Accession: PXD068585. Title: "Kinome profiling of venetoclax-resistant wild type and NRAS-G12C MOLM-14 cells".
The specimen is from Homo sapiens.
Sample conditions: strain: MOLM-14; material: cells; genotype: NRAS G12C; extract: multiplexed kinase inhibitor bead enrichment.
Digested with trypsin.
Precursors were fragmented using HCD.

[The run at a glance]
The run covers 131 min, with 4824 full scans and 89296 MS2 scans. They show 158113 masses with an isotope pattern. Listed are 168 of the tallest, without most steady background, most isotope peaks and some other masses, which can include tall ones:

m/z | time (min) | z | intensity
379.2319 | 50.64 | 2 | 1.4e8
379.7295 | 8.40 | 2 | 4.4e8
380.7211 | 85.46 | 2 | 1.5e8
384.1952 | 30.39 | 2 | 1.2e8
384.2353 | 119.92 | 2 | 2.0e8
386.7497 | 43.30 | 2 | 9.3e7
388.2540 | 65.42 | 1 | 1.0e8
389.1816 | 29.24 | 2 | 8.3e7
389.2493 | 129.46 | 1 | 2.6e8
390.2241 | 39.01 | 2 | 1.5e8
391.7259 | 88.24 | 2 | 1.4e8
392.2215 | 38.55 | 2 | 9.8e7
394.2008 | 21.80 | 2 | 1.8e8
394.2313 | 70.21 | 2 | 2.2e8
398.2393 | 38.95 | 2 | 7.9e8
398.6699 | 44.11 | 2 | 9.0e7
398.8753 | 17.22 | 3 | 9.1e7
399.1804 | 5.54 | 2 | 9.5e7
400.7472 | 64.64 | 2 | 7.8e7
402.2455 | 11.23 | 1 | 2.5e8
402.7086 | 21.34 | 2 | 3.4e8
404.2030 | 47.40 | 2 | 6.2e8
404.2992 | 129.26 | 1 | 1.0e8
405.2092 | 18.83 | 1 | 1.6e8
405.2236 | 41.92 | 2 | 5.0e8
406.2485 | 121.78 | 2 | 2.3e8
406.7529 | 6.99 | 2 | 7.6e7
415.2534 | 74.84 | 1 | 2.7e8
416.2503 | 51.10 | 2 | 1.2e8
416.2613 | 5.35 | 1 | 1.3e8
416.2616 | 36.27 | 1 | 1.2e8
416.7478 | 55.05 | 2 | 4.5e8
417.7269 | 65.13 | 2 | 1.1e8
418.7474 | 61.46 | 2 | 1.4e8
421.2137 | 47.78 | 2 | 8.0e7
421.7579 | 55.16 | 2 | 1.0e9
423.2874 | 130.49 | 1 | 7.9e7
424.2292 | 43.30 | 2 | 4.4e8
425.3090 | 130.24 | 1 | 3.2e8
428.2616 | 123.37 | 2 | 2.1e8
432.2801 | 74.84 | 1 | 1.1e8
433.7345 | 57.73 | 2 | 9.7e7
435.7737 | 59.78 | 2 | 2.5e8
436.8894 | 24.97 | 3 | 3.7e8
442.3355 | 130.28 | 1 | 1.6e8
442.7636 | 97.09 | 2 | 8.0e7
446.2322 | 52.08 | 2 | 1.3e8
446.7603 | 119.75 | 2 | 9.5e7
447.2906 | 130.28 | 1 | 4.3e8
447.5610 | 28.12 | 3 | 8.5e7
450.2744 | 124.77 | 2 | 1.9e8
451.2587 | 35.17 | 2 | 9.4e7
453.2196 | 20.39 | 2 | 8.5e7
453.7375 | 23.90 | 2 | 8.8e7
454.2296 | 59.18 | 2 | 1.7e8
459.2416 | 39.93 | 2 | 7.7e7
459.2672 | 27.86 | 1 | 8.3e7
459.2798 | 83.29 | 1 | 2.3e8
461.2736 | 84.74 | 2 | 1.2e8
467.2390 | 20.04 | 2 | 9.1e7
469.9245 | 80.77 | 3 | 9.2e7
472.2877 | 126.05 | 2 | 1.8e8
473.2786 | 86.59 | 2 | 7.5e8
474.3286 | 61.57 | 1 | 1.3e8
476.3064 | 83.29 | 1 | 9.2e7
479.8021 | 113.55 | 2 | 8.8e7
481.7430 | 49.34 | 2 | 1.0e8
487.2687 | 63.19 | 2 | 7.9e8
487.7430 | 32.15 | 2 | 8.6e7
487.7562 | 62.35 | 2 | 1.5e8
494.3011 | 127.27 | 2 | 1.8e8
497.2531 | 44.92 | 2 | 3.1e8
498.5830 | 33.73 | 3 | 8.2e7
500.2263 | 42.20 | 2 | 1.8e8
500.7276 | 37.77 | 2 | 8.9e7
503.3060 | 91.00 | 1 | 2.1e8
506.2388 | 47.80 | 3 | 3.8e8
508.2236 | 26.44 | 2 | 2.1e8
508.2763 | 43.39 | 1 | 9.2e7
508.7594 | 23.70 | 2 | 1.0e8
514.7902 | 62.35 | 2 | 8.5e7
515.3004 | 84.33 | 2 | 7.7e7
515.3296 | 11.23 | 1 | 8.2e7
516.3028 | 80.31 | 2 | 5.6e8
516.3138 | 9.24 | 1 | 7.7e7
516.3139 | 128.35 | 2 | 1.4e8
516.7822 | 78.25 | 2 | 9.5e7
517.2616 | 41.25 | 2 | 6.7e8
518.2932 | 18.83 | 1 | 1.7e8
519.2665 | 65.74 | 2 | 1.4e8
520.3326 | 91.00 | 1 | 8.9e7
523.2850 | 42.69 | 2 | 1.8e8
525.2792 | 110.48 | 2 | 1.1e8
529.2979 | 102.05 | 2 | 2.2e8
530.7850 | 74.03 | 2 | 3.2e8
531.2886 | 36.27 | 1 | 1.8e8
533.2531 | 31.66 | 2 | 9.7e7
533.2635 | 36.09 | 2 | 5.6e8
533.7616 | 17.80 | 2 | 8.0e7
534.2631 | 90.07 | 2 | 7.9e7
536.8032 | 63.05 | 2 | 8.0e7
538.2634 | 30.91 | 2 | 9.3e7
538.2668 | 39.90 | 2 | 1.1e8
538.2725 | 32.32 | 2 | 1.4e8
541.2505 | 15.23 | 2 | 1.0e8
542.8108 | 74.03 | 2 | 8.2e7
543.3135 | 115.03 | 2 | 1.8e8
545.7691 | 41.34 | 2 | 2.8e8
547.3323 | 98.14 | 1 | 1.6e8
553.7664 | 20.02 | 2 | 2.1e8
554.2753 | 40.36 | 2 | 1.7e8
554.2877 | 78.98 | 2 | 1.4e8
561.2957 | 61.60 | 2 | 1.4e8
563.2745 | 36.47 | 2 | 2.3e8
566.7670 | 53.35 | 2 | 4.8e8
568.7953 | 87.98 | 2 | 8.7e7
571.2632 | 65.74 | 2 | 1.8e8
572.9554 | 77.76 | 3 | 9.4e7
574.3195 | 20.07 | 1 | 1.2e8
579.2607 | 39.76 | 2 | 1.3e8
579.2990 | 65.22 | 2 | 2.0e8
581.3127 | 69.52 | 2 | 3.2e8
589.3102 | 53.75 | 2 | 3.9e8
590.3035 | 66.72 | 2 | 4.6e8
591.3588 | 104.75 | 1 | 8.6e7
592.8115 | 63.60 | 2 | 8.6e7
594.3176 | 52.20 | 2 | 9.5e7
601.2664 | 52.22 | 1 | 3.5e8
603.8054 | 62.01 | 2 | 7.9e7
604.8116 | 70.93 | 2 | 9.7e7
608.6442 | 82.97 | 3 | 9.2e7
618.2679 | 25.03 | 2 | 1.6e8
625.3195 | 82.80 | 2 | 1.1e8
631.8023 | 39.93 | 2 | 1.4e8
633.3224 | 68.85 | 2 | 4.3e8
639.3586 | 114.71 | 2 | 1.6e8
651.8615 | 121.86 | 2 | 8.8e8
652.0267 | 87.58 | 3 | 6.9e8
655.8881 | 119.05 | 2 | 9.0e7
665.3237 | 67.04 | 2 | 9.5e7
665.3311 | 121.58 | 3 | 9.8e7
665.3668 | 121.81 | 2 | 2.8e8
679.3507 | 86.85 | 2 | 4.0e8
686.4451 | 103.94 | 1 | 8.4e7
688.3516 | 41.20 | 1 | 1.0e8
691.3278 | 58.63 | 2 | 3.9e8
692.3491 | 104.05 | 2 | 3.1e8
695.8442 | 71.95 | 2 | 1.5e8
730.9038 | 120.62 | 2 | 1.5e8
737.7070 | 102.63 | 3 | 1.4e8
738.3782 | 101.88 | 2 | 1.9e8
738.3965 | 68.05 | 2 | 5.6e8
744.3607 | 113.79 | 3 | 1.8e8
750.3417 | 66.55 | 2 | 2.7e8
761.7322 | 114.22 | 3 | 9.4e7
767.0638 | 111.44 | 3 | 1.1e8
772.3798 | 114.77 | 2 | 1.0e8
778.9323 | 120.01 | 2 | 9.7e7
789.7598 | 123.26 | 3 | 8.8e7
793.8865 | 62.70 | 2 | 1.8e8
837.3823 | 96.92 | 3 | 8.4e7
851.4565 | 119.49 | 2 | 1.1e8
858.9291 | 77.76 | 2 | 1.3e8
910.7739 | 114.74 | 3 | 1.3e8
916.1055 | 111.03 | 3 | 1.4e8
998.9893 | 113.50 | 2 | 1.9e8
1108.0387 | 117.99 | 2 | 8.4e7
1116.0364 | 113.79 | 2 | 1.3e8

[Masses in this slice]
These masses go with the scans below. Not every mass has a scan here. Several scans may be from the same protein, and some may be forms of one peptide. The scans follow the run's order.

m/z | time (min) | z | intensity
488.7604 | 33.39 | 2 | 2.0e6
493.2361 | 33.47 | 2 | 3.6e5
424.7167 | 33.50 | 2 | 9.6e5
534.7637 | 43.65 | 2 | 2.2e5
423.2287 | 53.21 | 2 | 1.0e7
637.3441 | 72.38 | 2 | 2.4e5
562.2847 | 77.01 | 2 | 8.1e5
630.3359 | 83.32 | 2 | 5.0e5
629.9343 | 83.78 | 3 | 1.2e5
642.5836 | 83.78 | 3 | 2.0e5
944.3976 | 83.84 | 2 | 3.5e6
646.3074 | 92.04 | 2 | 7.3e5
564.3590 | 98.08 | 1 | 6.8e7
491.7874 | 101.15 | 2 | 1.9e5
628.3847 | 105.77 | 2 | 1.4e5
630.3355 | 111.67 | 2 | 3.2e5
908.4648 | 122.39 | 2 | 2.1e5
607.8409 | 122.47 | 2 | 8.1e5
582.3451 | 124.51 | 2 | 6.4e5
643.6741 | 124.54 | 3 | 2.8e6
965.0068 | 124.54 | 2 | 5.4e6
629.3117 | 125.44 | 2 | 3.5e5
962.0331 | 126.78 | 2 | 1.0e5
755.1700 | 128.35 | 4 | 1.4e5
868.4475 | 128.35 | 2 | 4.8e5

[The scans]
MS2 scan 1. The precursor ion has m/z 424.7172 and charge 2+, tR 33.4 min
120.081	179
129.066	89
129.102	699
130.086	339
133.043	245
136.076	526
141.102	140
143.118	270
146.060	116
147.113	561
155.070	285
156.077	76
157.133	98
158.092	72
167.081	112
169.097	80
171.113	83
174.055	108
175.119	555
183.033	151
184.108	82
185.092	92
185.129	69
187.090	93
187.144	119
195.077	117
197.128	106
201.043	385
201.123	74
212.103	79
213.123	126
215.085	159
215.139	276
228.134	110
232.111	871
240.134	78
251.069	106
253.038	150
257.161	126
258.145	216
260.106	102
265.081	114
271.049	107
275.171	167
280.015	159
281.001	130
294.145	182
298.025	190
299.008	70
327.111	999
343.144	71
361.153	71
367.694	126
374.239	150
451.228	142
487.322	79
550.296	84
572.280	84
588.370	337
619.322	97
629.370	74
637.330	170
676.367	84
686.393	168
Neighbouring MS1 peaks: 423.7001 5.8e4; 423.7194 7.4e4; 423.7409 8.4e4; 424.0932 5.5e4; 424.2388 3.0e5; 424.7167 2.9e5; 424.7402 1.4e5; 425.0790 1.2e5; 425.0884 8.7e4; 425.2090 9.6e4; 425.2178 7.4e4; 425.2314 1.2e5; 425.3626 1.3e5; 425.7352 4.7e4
Ion assignments: 129.102 y1-H2O; 130.086 y1-NH3; 147.113 y1; 184.108 a2; 195.077 b2-NH3; 212.103 b2; 367.694 y6 2+; 451.228 y3; 550.296 y4; 619.322 y5-H2O; 637.330 y5
Sequence: NPSVNW(kyn)K 30% or NPSM(ox)KQK 5%

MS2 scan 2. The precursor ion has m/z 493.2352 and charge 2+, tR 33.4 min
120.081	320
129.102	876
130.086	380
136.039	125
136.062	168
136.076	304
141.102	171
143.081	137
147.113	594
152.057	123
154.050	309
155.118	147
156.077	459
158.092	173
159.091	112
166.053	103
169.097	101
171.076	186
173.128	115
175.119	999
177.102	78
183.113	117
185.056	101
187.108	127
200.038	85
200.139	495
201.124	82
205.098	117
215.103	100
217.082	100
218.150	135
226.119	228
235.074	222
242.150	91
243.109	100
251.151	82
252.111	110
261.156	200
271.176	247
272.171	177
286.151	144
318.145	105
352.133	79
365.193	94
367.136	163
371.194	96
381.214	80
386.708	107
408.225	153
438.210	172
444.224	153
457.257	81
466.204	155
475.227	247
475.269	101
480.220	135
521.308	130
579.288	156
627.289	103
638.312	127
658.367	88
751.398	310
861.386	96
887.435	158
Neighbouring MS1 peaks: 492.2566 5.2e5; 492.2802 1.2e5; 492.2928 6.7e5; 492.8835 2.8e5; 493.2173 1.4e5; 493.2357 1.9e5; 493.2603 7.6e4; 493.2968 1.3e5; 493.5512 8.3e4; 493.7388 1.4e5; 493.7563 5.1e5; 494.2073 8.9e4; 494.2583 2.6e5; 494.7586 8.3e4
Ion assignments: 129.102 y1-H2O; 130.086 y1-NH3; 136.076 imm Y; 147.113 y1; 171.076 b2-CH4SO; 200.139 y2-H2O; 201.124 y2-NH3; 218.150 y2; 235.074 b2; 381.214 y3; 638.312 y5; 751.398 y6
Sequence: SM(ox)LQEYAK 99%

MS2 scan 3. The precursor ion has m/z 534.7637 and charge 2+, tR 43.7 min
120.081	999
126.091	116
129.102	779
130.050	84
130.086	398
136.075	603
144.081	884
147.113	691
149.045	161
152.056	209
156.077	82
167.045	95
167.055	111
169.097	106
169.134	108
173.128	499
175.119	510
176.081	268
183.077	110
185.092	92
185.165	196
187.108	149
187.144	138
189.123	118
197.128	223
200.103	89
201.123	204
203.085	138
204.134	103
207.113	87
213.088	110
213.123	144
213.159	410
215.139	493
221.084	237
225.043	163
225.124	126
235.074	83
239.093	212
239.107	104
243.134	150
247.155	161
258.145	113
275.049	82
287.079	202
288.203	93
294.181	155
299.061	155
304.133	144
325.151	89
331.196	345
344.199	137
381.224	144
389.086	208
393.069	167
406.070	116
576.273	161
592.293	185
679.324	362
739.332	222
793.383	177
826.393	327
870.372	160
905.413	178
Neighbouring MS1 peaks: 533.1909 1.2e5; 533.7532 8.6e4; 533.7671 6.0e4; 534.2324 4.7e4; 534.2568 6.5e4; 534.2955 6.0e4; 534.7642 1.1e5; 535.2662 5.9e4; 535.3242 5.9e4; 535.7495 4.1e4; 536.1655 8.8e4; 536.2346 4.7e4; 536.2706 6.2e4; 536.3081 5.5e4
Ion assignments: 120.081 imm F; 129.102 y1-H2O; 130.086 y1-NH3; 147.113 y1; 215.139 a2; 225.124 b2-H2O; 243.134 b2; 331.196 y3; 592.293 y6; 679.324 y7; 826.393 y8
Sequence: ELFSSSSPSK 99%

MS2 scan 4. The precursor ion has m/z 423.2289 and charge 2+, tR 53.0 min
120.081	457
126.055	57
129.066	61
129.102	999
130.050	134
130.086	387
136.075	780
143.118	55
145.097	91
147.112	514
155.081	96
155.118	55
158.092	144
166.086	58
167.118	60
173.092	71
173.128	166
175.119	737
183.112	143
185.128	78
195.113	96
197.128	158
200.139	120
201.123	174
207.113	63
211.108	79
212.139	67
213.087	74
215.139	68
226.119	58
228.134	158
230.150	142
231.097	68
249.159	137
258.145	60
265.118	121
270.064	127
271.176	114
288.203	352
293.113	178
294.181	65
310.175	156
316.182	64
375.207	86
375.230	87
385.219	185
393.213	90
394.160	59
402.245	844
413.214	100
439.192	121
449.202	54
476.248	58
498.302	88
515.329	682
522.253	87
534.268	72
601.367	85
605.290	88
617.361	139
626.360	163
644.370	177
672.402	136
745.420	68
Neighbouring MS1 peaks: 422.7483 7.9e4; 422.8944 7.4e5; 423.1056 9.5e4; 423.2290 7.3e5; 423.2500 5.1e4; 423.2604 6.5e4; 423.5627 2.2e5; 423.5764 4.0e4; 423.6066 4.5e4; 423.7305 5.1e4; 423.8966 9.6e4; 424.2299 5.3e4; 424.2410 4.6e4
Ion assignments: 120.081 imm F; 129.102 y1-H2O; 130.086 y1-NH3; 147.112 y1; 294.181 y2; 316.182 y5 2+; 439.192 b4; 534.268 b5-H2O
Sequence: (ac)-TAHSLFK 25%

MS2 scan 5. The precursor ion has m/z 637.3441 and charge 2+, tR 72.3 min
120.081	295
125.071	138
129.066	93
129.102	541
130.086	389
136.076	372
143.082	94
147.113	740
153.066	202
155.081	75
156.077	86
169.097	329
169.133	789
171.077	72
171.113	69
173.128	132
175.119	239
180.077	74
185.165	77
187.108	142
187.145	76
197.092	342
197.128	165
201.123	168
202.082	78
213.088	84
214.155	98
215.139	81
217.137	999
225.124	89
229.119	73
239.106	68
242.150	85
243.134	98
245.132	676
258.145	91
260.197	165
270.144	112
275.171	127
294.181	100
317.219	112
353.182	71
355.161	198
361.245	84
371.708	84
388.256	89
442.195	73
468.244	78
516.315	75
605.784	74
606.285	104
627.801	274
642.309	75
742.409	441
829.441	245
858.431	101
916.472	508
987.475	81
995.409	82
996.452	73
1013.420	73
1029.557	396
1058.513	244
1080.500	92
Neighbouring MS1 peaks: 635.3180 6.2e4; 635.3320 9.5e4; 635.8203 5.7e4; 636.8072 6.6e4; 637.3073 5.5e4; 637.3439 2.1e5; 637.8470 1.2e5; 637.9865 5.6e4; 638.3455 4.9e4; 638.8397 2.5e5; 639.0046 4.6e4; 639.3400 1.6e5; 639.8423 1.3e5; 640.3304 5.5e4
Ion assignments: 129.102 y1-H2O; 130.086 y1-NH3; 147.113 y1; 217.137 a2; 245.132 b2; 258.145 y2-NH3; 275.171 y2; 355.161 internal PEQ; 371.708 y6 2+; 388.256 y3; 442.195 internal SPEQ; 468.244 internal PEQI; 516.315 y4; 742.409 y6; 829.441 y7; 916.472 y8; 1029.557 y9
Sequence: LMLSSPEQIQK 99%

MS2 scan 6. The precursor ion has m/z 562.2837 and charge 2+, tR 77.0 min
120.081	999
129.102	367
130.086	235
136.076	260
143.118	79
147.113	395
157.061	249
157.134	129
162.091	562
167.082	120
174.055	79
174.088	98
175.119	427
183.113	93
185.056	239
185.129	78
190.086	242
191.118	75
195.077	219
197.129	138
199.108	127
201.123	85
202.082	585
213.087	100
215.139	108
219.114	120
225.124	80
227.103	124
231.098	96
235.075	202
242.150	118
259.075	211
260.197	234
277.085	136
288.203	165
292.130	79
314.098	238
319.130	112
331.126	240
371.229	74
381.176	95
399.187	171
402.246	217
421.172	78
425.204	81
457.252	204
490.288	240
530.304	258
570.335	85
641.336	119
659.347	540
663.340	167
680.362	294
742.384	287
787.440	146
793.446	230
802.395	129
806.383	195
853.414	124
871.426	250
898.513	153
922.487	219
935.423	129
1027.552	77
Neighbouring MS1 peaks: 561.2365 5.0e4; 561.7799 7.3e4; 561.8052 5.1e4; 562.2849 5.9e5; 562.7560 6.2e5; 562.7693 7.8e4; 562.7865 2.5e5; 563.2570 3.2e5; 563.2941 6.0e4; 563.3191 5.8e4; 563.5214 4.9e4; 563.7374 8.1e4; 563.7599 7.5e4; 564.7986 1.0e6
Ion assignments: 129.102 y1-H2O; 130.086 y1-NH3; 147.113 y1; 174.088 a2; 185.056 b2-NH3; 202.082 b2; 260.197 y2; 314.098 b3-NH3; 331.126 b3; 371.229 y3-H2O; 421.172 internal W(kyn)TE; 490.288 y4; 663.340 y5-NH3; 680.362 y5; 793.446 y6; 922.487 y7
Sequence: SNELW(kyn)TEIK 90%

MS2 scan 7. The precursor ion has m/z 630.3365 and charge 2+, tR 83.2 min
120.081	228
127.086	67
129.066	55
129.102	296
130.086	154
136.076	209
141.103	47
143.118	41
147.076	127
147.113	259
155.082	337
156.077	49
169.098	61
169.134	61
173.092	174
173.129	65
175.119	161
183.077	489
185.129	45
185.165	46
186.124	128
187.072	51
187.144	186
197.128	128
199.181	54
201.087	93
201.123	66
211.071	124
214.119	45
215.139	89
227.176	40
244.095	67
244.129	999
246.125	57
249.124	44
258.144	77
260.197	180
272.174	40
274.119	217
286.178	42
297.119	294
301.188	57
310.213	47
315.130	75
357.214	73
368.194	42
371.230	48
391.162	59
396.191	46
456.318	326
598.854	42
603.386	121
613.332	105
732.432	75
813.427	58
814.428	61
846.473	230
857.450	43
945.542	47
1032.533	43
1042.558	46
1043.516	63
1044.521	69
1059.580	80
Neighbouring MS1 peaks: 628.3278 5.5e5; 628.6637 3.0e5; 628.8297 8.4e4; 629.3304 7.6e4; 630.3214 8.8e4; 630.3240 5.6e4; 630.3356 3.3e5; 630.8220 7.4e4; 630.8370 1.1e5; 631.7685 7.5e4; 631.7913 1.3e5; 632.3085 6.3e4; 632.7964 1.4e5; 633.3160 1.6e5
Ion assignments: 120.081 imm F; 129.102 y1-H2O; 130.086 y1-NH3; 147.113 y1; 173.092 a2; 183.077 b2-H2O; 201.087 b2; 260.197 y2; 297.119 b3-H2O; 310.213 internal PVL; 315.130 b3; 391.162 internal NEF; 396.191 b4-H2O; 456.318 y4; 603.386 y5; 732.432 y6; 846.473 y7; 945.542 y8; 1042.558 y9-NH3; 1059.580 y9
Sequence: (ac)-SANVNEFPVLK 80%

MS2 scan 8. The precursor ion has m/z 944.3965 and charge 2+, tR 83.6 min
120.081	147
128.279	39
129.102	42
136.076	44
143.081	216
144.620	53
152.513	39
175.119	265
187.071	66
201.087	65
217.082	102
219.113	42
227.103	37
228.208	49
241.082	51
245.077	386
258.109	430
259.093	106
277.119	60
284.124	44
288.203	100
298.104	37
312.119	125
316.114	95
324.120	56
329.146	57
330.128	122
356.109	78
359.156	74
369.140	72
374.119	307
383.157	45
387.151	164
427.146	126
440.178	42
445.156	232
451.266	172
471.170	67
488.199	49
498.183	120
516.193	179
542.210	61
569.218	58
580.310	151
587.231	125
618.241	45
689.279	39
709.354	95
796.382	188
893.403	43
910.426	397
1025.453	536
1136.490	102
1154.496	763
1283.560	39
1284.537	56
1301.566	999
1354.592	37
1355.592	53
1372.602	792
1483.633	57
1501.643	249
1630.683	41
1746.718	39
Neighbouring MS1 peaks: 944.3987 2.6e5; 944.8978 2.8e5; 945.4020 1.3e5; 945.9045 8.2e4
Ion assignments: 120.081 imm F; 136.076 imm Y; 143.081 b2; 175.119 y1; 187.071 internal AD; 201.087 internal EA; 217.082 internal SE; 219.113 internal AF; 241.082 internal EE-H2O; 245.077 internal DE; 258.109 b3; 259.093 internal EE; 277.119 internal FE; 288.203 y2; 298.104 internal ADE-H2O; 312.119 internal EEA-H2O; 316.114 internal ADE; 330.128 internal EEA; 356.109 internal DEE-H2O; 359.156 a4; 369.140 b4-H2O; 374.119 internal DEE; 387.151 b4; 445.156 internal ADEE; 451.266 y3; 488.199 a5; 498.183 b5-H2O; 516.193 b5; 569.218 b6-H2O; 580.310 y4; 587.231 b6; 709.354 y5; 796.382 y6; 893.403 y7-NH3; 910.426 y7; 1025.453 y8; 1136.490 y9-H2O; 1154.496 y9; 1283.560 y10-H2O; 1284.537 y10-NH3; 1301.566 y10; 1354.592 y11-H2O; 1355.592 y11-H2O isotope; 1372.602 y11; 1483.633 y12-H2O; 1501.643 y12; 1630.683 y13
Sequence: AADEEAFEDNSEEYIR 99%

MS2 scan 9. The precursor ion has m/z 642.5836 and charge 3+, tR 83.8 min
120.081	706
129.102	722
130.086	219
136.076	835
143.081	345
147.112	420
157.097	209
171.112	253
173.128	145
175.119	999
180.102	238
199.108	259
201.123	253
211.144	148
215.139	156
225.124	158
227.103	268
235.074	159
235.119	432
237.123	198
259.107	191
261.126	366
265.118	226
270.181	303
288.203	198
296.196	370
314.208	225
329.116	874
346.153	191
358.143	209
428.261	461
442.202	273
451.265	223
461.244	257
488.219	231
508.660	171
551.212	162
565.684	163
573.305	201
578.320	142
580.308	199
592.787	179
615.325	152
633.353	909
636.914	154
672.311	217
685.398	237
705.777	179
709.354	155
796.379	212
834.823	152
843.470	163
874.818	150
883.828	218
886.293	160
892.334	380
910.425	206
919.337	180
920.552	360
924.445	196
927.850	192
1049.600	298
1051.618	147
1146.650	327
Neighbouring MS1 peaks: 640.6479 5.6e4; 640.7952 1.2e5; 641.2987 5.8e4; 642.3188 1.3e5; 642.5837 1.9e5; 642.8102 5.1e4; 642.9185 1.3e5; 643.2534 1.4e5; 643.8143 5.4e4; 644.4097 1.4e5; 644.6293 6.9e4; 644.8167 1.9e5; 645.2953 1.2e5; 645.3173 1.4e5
Relative to scan 8, the neutral mass is about 37.95 Da heavier. Recurring here: scan 8's b2, y1, y2, y3, y4, y5, y6 and y7.
Ion assignments: 120.081 imm F; 136.076 imm Y; 143.081 b2; 175.119 y1; 288.203 y2; 451.265 y3; 580.308 y4; 705.777 y11 2+; 709.354 y5; 796.379 y6; 834.823 y13 2+; 892.334 y14 2+; 910.425 y7; 919.337 y15-NH3 2+; 927.850 y15 2+
Sequence: AADEEAFEDNSEEYIR plus a calcium ion in place of two protons (+37.947 Da), site not determined 90%

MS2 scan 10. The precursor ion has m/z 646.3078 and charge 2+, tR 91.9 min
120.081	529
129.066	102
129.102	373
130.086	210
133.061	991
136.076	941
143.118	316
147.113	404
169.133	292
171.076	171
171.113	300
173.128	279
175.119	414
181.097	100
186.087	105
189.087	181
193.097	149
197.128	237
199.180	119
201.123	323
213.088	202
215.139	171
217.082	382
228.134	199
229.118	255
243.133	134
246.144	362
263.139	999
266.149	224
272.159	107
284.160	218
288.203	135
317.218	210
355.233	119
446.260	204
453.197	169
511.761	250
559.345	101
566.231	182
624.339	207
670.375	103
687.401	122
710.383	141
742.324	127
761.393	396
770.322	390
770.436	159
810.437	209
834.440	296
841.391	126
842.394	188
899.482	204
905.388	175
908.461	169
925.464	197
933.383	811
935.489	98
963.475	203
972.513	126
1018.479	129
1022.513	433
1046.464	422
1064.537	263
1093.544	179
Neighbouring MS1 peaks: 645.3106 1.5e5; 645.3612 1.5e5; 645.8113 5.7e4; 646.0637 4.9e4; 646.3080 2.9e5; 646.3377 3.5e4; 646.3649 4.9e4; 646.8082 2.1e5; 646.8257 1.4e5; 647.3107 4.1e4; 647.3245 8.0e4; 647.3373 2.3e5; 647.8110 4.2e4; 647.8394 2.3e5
Ion assignments: 120.081 imm F; 133.061 y1; 136.076 imm Y; 186.087 b2; 228.134 y2-H2O; 229.118 y2-NH3; 246.144 y2; 566.231 b5; 742.324 a7; 770.322 b7; 905.388 a8; 933.383 b8; 1018.479 a9; 1046.464 b9
Sequence: ANDHQGFYLLN 99%

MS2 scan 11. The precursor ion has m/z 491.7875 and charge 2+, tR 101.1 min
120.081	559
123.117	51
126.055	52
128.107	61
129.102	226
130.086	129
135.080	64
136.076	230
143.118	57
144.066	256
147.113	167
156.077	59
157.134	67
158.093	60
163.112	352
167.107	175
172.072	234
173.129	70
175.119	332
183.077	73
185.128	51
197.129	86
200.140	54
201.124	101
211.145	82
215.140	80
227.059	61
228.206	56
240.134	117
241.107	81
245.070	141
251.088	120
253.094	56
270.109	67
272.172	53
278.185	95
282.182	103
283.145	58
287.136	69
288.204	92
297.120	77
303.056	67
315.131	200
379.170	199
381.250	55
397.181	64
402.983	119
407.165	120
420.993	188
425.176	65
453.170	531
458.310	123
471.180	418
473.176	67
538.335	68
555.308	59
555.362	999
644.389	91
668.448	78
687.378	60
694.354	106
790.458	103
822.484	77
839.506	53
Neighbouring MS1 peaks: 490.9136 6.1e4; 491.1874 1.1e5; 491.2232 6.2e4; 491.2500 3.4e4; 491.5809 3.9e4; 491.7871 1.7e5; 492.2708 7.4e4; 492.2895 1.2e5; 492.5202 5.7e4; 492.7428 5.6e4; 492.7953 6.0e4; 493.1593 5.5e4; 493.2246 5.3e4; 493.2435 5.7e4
Ion assignments: 144.066 b1; 158.093 y1-NH3; 175.119 y1; 183.077 b2-H2O; 278.185 y5 2+; 282.182 internal IPA; 287.136 a3; 297.120 b3-H2O; 315.131 b3; 381.250 internal PALV; 458.310 y4; 538.335 y5-NH3; 555.362 y5; 668.448 y6; 822.484 y8-NH3; 839.506 y8
Sequence: (ac)-TGNIPALVR 85%

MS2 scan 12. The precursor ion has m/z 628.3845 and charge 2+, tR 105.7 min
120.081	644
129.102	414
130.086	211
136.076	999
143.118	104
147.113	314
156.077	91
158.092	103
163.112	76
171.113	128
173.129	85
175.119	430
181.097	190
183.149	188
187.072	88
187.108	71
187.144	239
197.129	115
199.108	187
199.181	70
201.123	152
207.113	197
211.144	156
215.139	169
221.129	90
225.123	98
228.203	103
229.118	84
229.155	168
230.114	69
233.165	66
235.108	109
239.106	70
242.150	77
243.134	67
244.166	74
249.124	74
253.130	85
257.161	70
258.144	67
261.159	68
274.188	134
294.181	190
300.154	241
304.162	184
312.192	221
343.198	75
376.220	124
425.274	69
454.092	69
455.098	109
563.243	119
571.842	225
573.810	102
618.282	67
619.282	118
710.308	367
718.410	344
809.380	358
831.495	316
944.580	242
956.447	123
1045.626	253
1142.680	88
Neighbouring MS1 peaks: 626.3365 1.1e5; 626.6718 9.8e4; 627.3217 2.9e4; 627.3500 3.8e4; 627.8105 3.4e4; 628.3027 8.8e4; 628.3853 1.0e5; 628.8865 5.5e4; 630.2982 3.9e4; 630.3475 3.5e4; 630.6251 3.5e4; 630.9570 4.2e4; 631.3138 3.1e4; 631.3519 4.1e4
Ion assignments: 129.102 y1-H2O; 130.086 y1-NH3; 147.113 y1; 183.149 a2; 211.144 b2; 257.161 y2-H2O; 258.144 y2-NH3; 294.181 b3-H2O; 312.192 b3; 343.198 internal ITQ; 376.220 y3; 425.274 b4; 571.842 y10 2+; 718.410 y6; 831.495 y7; 944.580 y8; 1045.626 y9; 1142.680 y10
Sequence: IPTLITQLTQK 99%

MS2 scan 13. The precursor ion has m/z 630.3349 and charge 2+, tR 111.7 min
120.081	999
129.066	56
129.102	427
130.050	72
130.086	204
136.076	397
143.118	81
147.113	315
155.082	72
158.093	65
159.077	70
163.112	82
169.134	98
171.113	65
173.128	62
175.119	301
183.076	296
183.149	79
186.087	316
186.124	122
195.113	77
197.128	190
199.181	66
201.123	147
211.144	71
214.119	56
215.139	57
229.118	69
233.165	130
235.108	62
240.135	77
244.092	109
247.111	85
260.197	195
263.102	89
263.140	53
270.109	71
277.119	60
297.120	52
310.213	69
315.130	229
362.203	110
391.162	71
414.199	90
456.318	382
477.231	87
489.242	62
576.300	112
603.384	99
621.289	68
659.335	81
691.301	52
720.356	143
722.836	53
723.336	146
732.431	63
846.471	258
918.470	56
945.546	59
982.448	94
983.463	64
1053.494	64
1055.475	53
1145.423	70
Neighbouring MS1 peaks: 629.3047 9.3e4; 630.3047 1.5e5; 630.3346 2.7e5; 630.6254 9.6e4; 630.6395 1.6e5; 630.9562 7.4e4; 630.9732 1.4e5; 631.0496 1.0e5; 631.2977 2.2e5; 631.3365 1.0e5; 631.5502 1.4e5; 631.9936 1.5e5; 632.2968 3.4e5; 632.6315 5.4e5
Ion assignments: 120.081 imm F; 129.102 y1-H2O; 130.050 b1; 130.086 y1-NH3; 147.113 y1; 158.093 internal AN-CO; 169.134 internal PV-CO; 183.076 b2-H2O; 186.087 internal AN; 186.124 internal NV-CO; 197.128 internal PV; 214.119 internal NV; 244.092 internal NE; 260.197 y2; 277.119 internal EF; 297.120 b3-H2O; 310.213 internal PVL; 315.130 b3; 391.162 internal NEF; 414.199 b4; 456.318 y4; 603.384 y5; 732.431 y6; 846.471 y7; 945.546 y8
Sequence: (ac)-SANVNEFPVLK 90%

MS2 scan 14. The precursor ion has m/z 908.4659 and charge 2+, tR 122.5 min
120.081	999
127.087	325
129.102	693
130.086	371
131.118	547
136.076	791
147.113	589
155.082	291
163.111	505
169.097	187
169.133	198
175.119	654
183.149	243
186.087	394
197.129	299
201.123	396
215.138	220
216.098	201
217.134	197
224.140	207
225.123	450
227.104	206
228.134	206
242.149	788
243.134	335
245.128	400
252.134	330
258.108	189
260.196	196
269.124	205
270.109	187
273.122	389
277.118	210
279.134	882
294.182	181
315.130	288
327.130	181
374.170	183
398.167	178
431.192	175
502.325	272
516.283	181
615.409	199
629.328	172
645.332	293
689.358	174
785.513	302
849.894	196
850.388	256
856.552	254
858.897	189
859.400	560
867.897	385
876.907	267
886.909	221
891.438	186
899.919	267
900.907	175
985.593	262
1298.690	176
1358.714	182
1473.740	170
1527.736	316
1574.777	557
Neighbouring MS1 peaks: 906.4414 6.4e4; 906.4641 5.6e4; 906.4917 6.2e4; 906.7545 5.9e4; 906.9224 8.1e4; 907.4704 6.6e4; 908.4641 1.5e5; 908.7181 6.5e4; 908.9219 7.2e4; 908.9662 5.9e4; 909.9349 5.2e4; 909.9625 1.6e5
Ion assignments: 129.102 y1-H2O; 130.086 y1-NH3; 147.113 y1; 224.140 b2-H2O; 225.123 b2-NH3; 242.149 b2; 258.108 internal EAG; 260.196 y2; 502.325 y4; 615.409 y5; 785.513 y7; 856.552 y8; 985.593 y9; 1358.714 y12; 1473.740 y13; 1574.777 y14
Sequence: LQTDDEEEAGLLELLK 99%

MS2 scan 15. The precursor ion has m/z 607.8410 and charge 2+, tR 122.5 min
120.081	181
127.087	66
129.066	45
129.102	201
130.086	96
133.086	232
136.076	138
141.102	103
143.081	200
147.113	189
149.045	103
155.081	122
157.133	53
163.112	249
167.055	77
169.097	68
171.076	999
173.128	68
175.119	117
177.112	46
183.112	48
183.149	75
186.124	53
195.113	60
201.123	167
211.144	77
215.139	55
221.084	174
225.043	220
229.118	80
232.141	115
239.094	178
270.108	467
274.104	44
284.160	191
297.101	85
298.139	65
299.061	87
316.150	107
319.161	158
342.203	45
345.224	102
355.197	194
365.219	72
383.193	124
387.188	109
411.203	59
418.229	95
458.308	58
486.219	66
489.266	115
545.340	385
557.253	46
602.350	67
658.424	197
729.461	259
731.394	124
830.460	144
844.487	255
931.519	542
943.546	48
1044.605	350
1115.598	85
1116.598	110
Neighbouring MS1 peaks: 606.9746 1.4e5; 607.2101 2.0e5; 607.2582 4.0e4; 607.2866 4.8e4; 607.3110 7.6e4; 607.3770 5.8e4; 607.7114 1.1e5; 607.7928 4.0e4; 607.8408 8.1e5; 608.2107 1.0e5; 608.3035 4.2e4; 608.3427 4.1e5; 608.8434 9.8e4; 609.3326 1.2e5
Ion assignments: 143.081 a1; 171.076 b1; 173.128 internal LS-CO; 175.119 y1; 183.112 internal LS-H2O; 201.123 internal LS; 232.141 y2; 274.104 internal SDA; 284.160 b2; 298.139 internal LSD-H2O; 316.150 internal LSD; 345.224 y3; 387.188 internal LSDA; 458.308 y4; 486.219 b4; 545.340 y5; 557.253 b5; 658.424 y6; 729.461 y7; 844.487 y8; 931.519 y9; 1044.605 y10
Sequence: (ac)-QLSDAISIIGR 90%

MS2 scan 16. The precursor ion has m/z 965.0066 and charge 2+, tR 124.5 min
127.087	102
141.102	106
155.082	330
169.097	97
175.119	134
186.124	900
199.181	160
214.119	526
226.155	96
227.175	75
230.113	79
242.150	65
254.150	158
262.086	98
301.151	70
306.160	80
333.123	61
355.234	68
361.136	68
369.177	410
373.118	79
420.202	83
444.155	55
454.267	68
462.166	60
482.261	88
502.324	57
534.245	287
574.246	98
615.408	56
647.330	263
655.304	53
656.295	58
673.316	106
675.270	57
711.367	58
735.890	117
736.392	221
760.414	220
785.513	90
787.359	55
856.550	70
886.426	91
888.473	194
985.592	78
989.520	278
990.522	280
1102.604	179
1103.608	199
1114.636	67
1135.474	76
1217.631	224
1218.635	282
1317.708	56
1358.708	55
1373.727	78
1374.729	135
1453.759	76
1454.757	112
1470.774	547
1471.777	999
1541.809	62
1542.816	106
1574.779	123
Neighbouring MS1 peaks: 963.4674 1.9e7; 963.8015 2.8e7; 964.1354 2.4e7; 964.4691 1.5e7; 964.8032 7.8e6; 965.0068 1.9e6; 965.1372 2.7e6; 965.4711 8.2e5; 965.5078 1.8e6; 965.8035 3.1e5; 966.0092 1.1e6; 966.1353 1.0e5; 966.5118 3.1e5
Relative to scan 14, this peptide measures about 113.08 Da heavier. Shared peaks include that scan's y4, y5, y7, y8, y9, y12 and y14. Shifted by that mass: that scan's b2 to 355.234 (b3 here).
Ion assignments: 199.181 a2; 227.175 b2; 355.234 b3; 502.324 y4; 615.408 y5; 785.513 y7; 856.550 y8; 985.592 y9; 1114.636 y10; 1358.708 y12; 1574.779 y14
Sequence: LLQTDDEEEAGLLELLK 90%

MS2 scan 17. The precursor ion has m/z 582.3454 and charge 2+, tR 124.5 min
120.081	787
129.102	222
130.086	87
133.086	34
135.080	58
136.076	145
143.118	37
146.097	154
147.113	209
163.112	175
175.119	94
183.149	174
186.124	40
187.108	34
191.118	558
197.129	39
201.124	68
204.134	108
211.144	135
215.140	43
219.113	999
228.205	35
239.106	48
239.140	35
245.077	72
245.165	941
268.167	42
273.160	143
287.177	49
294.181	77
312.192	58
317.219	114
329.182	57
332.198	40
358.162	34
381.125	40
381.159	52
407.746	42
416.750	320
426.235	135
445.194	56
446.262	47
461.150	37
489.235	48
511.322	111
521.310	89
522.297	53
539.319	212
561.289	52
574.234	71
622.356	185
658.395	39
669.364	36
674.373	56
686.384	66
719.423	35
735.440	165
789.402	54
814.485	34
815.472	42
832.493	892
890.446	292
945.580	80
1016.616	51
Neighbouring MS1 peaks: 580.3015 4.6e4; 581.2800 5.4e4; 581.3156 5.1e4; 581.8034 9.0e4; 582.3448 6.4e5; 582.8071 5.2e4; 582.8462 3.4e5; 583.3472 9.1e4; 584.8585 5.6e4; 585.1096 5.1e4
Ion assignments: 120.081 imm F; 129.102 y1-H2O; 130.086 y1-NH3; 147.113 y1; 183.149 internal LP-CO; 191.118 a2; 197.129 internal LT-H2O; 211.144 internal LP; 215.140 internal LT; 219.113 b2; 294.181 y2; 312.192 internal PLT; 329.182 internal LTN; 332.198 b3; 407.746 y7-H2O 2+; 416.750 y7 2+; 426.235 internal PLTN; 521.310 y4; 539.319 internal PLTNL; 622.356 y5; 686.384 internal PLTNLF; 735.440 y6; 814.485 y7-H2O; 815.472 y7-NH3; 832.493 y7; 945.580 y8; 1016.616 y9
Sequence: FALPLTNLFK 99%

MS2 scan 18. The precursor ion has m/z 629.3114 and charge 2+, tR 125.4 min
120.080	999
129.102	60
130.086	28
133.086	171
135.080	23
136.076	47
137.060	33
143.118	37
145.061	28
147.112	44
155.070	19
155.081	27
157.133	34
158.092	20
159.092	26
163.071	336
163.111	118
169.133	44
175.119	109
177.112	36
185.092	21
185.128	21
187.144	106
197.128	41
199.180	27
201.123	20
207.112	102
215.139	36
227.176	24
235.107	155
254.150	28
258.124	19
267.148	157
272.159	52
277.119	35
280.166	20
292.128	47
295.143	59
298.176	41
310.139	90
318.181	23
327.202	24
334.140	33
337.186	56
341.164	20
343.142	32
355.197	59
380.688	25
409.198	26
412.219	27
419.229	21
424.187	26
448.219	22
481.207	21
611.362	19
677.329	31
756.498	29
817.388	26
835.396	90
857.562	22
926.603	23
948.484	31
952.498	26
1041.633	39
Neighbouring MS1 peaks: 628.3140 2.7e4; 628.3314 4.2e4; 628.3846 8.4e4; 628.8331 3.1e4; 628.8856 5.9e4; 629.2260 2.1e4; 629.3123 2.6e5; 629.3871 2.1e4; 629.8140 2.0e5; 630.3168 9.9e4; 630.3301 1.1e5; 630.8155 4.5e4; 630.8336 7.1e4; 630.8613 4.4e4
Ion assignments: 120.080 imm F; 145.061 y2-H2O; 155.081 internal GP; 163.071 y2; 169.133 internal PV-CO; 197.128 internal PV; 201.123 internal VT; 207.112 internal FS-CO; 235.107 internal FS; 254.150 internal GPV; 267.148 a2; 272.159 internal TGI; 277.119 internal FE; 280.166 internal PVT-H2O; 292.128 y3-H2O; 295.143 b2; 298.176 internal PVT; 310.139 y3; 318.181 internal GIF; 334.140 internal FEG; 355.197 internal GPVT; 419.229 internal TGIF; 424.187 b3; 481.207 b4; 677.329 b6; 817.388 b8-H2O; 835.396 b8; 948.484 b9
Sequence: FFEGPVTGIFSG 99%

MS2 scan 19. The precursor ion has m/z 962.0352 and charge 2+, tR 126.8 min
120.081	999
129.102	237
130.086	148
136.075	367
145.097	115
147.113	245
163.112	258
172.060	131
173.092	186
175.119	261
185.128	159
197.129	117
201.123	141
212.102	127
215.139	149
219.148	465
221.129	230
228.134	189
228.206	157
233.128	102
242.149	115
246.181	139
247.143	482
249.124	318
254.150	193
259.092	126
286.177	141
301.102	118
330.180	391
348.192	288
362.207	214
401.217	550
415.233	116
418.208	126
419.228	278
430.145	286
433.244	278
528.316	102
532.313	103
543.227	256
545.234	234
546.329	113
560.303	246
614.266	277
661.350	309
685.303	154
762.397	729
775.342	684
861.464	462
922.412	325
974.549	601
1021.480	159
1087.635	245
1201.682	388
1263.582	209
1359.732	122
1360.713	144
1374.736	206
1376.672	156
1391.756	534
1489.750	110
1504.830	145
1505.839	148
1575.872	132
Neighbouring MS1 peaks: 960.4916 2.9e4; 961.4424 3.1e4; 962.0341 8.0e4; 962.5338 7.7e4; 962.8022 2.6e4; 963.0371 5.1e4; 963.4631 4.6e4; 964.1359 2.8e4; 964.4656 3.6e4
Ion assignments: 120.081 imm F; 129.102 y1-H2O; 130.086 y1-NH3; 145.097 internal TA-CO; 147.113 y1; 173.092 internal TA; 185.128 internal AI; 201.123 internal VT; 219.148 a2; 228.134 internal NL; 246.181 y2; 247.143 b2; 286.177 internal TAI; 330.180 b3-H2O; 348.192 b3; 401.217 b4-H2O; 418.208 internal IW(kyn)N; 419.228 b4; 532.313 b5; 560.303 y5; 661.350 y6; 762.397 y7; 861.464 y8; 974.549 y9; 1087.635 y10; 1201.682 y11; 1374.736 y12-NH3; 1391.756 y12; 1504.830 y13; 1505.839 y13 isotope; 1575.872 y14
Sequence: FVTAIW(kyn)NLLVTTGQEVK 90%

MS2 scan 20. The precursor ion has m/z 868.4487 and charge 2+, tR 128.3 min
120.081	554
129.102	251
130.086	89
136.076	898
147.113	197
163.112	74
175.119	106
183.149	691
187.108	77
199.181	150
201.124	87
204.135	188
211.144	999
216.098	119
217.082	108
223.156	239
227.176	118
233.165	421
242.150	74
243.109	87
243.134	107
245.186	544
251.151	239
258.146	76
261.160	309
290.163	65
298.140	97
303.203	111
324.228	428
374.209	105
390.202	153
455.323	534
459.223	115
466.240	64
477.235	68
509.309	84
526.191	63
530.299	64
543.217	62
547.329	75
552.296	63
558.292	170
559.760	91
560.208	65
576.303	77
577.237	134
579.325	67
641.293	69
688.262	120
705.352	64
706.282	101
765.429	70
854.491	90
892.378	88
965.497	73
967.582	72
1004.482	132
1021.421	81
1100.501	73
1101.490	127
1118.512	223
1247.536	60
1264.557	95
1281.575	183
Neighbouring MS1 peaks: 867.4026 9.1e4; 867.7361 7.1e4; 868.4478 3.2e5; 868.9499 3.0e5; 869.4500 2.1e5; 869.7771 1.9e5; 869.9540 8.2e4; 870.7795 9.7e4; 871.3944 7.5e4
Ion assignments: 120.081 imm F; 136.076 imm Y; 183.149 internal PL-CO; 187.108 internal SV; 211.144 internal PL; 217.082 internal ES; 227.176 y2-H2O; 233.165 a2; 243.109 internal NQ; 243.134 internal LE; 245.186 y2; 261.160 b2; 324.228 internal PLL; 374.209 internal YPL; 390.202 b3; 455.323 y4; 459.223 b4-H2O; 477.235 b4; 558.292 b5-H2O; 576.303 b5; 705.352 b6; 1100.501 b10-H2O; 1101.490 b10-NH3; 1118.512 b10; 1264.557 b11-NH3; 1281.575 b11
Sequence: FLESVEGNQNYPLLL 99%

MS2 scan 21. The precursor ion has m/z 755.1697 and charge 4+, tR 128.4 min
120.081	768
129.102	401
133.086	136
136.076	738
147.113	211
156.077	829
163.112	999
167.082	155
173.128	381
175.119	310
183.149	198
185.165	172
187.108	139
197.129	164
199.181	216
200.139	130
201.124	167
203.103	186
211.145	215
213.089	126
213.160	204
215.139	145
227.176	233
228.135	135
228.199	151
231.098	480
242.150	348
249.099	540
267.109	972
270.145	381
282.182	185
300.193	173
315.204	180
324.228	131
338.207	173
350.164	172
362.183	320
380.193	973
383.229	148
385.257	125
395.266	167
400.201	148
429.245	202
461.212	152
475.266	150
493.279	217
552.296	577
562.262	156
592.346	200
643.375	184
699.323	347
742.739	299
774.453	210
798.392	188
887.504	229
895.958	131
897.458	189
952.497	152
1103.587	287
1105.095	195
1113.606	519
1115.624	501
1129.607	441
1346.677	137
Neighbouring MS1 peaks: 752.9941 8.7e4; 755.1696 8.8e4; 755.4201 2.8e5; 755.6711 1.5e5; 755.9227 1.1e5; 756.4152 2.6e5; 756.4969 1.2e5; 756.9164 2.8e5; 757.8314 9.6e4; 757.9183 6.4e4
Ion assignments: 136.076 imm Y; 156.077 y1; 249.099 b2-H2O; 267.109 b2; 282.182 internal LVS-H2O; 300.193 internal LVS; 324.228 internal IPL; 350.164 y6 2+; 362.183 b3-H2O; 380.193 b3; 461.212 y4; 475.266 b4-H2O; 493.279 b4; 562.262 y5; 592.346 b5; 699.323 y6; 742.739 y20 3+; 774.453 b7-H2O; 798.392 y7; 897.458 y8; 1105.095 y20-NH3 2+; 1113.606 y20 2+
Sequence: EHLLVSIPLLINHLQAESIVVHTYAAH 90%

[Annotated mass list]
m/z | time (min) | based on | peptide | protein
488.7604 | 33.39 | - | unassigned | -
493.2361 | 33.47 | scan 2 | SM(ox)LQEYAK | CSE1L
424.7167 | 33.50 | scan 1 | NPSVNW(kyn)K (only a guess) | CSE1L, if the peptide is right
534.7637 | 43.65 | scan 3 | ELFSSSSPSK | TIMM21
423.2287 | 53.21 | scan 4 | (ac)-TAHSLFK (only a guess) | CSE1L, if the peptide is right
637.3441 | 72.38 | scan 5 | LMLSSPEQIQK | CSE1L
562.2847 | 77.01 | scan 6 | SNELW(kyn)TEIK | CSE1L
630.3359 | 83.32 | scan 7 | (ac)-SANVNEFPVLK (uncertain) | CSE1L, if the peptide is right
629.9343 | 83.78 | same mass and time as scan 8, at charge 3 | AADEEAFEDNSEEYIR | CSE1L
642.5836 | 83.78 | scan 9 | AADEEAFEDNSEEYIR + a calcium ion in place of two protons (+37.947 Da) (site open) | CSE1L
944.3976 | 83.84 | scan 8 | AADEEAFEDNSEEYIR | CSE1L
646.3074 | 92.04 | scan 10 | ANDHQGFYLLN | CSE1L
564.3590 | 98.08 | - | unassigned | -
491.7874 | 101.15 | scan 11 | (ac)-TGNIPALVR | CSE1L
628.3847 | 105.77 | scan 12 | IPTLITQLTQK | CSE1L
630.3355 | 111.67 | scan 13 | (ac)-SANVNEFPVLK | CSE1L
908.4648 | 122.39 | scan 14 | LQTDDEEEAGLLELLK | CSE1L
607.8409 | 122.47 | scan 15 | (ac)-QLSDAISIIGR | CSE1L
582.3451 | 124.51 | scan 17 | FALPLTNLFK | CSE1L
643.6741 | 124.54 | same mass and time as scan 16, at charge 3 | LLQTDDEEEAGLLELLK | CSE1L
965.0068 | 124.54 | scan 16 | LLQTDDEEEAGLLELLK | CSE1L
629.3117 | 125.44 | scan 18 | FFEGPVTGIFSG | CSE1L
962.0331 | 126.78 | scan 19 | FVTAIW(kyn)NLLVTTGQEVK | CSE1L
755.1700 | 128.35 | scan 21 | EHLLVSIPLLINHLQAESIVVHTYAAH | CSE1L
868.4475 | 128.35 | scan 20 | FLESVEGNQNYPLLL | CSE1L

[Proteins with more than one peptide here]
- Scans 2, 5, 6, 8, 9, 10, 11, 12, 13, 14, 15, 16, 17, 18, 19, 20 and 21: 16 peptides of Exportin-2 (CSE1L, P55060). These scans cover residues 32-46, 99-120, 166-174, 180-189, 252-268, 293-309, 356-371, 396-407, 411-418, 471-481, 498-524, 591-601, 698-706 and 742-752 of its 971 residues. Scans 1, 4 and 7 may belong here too.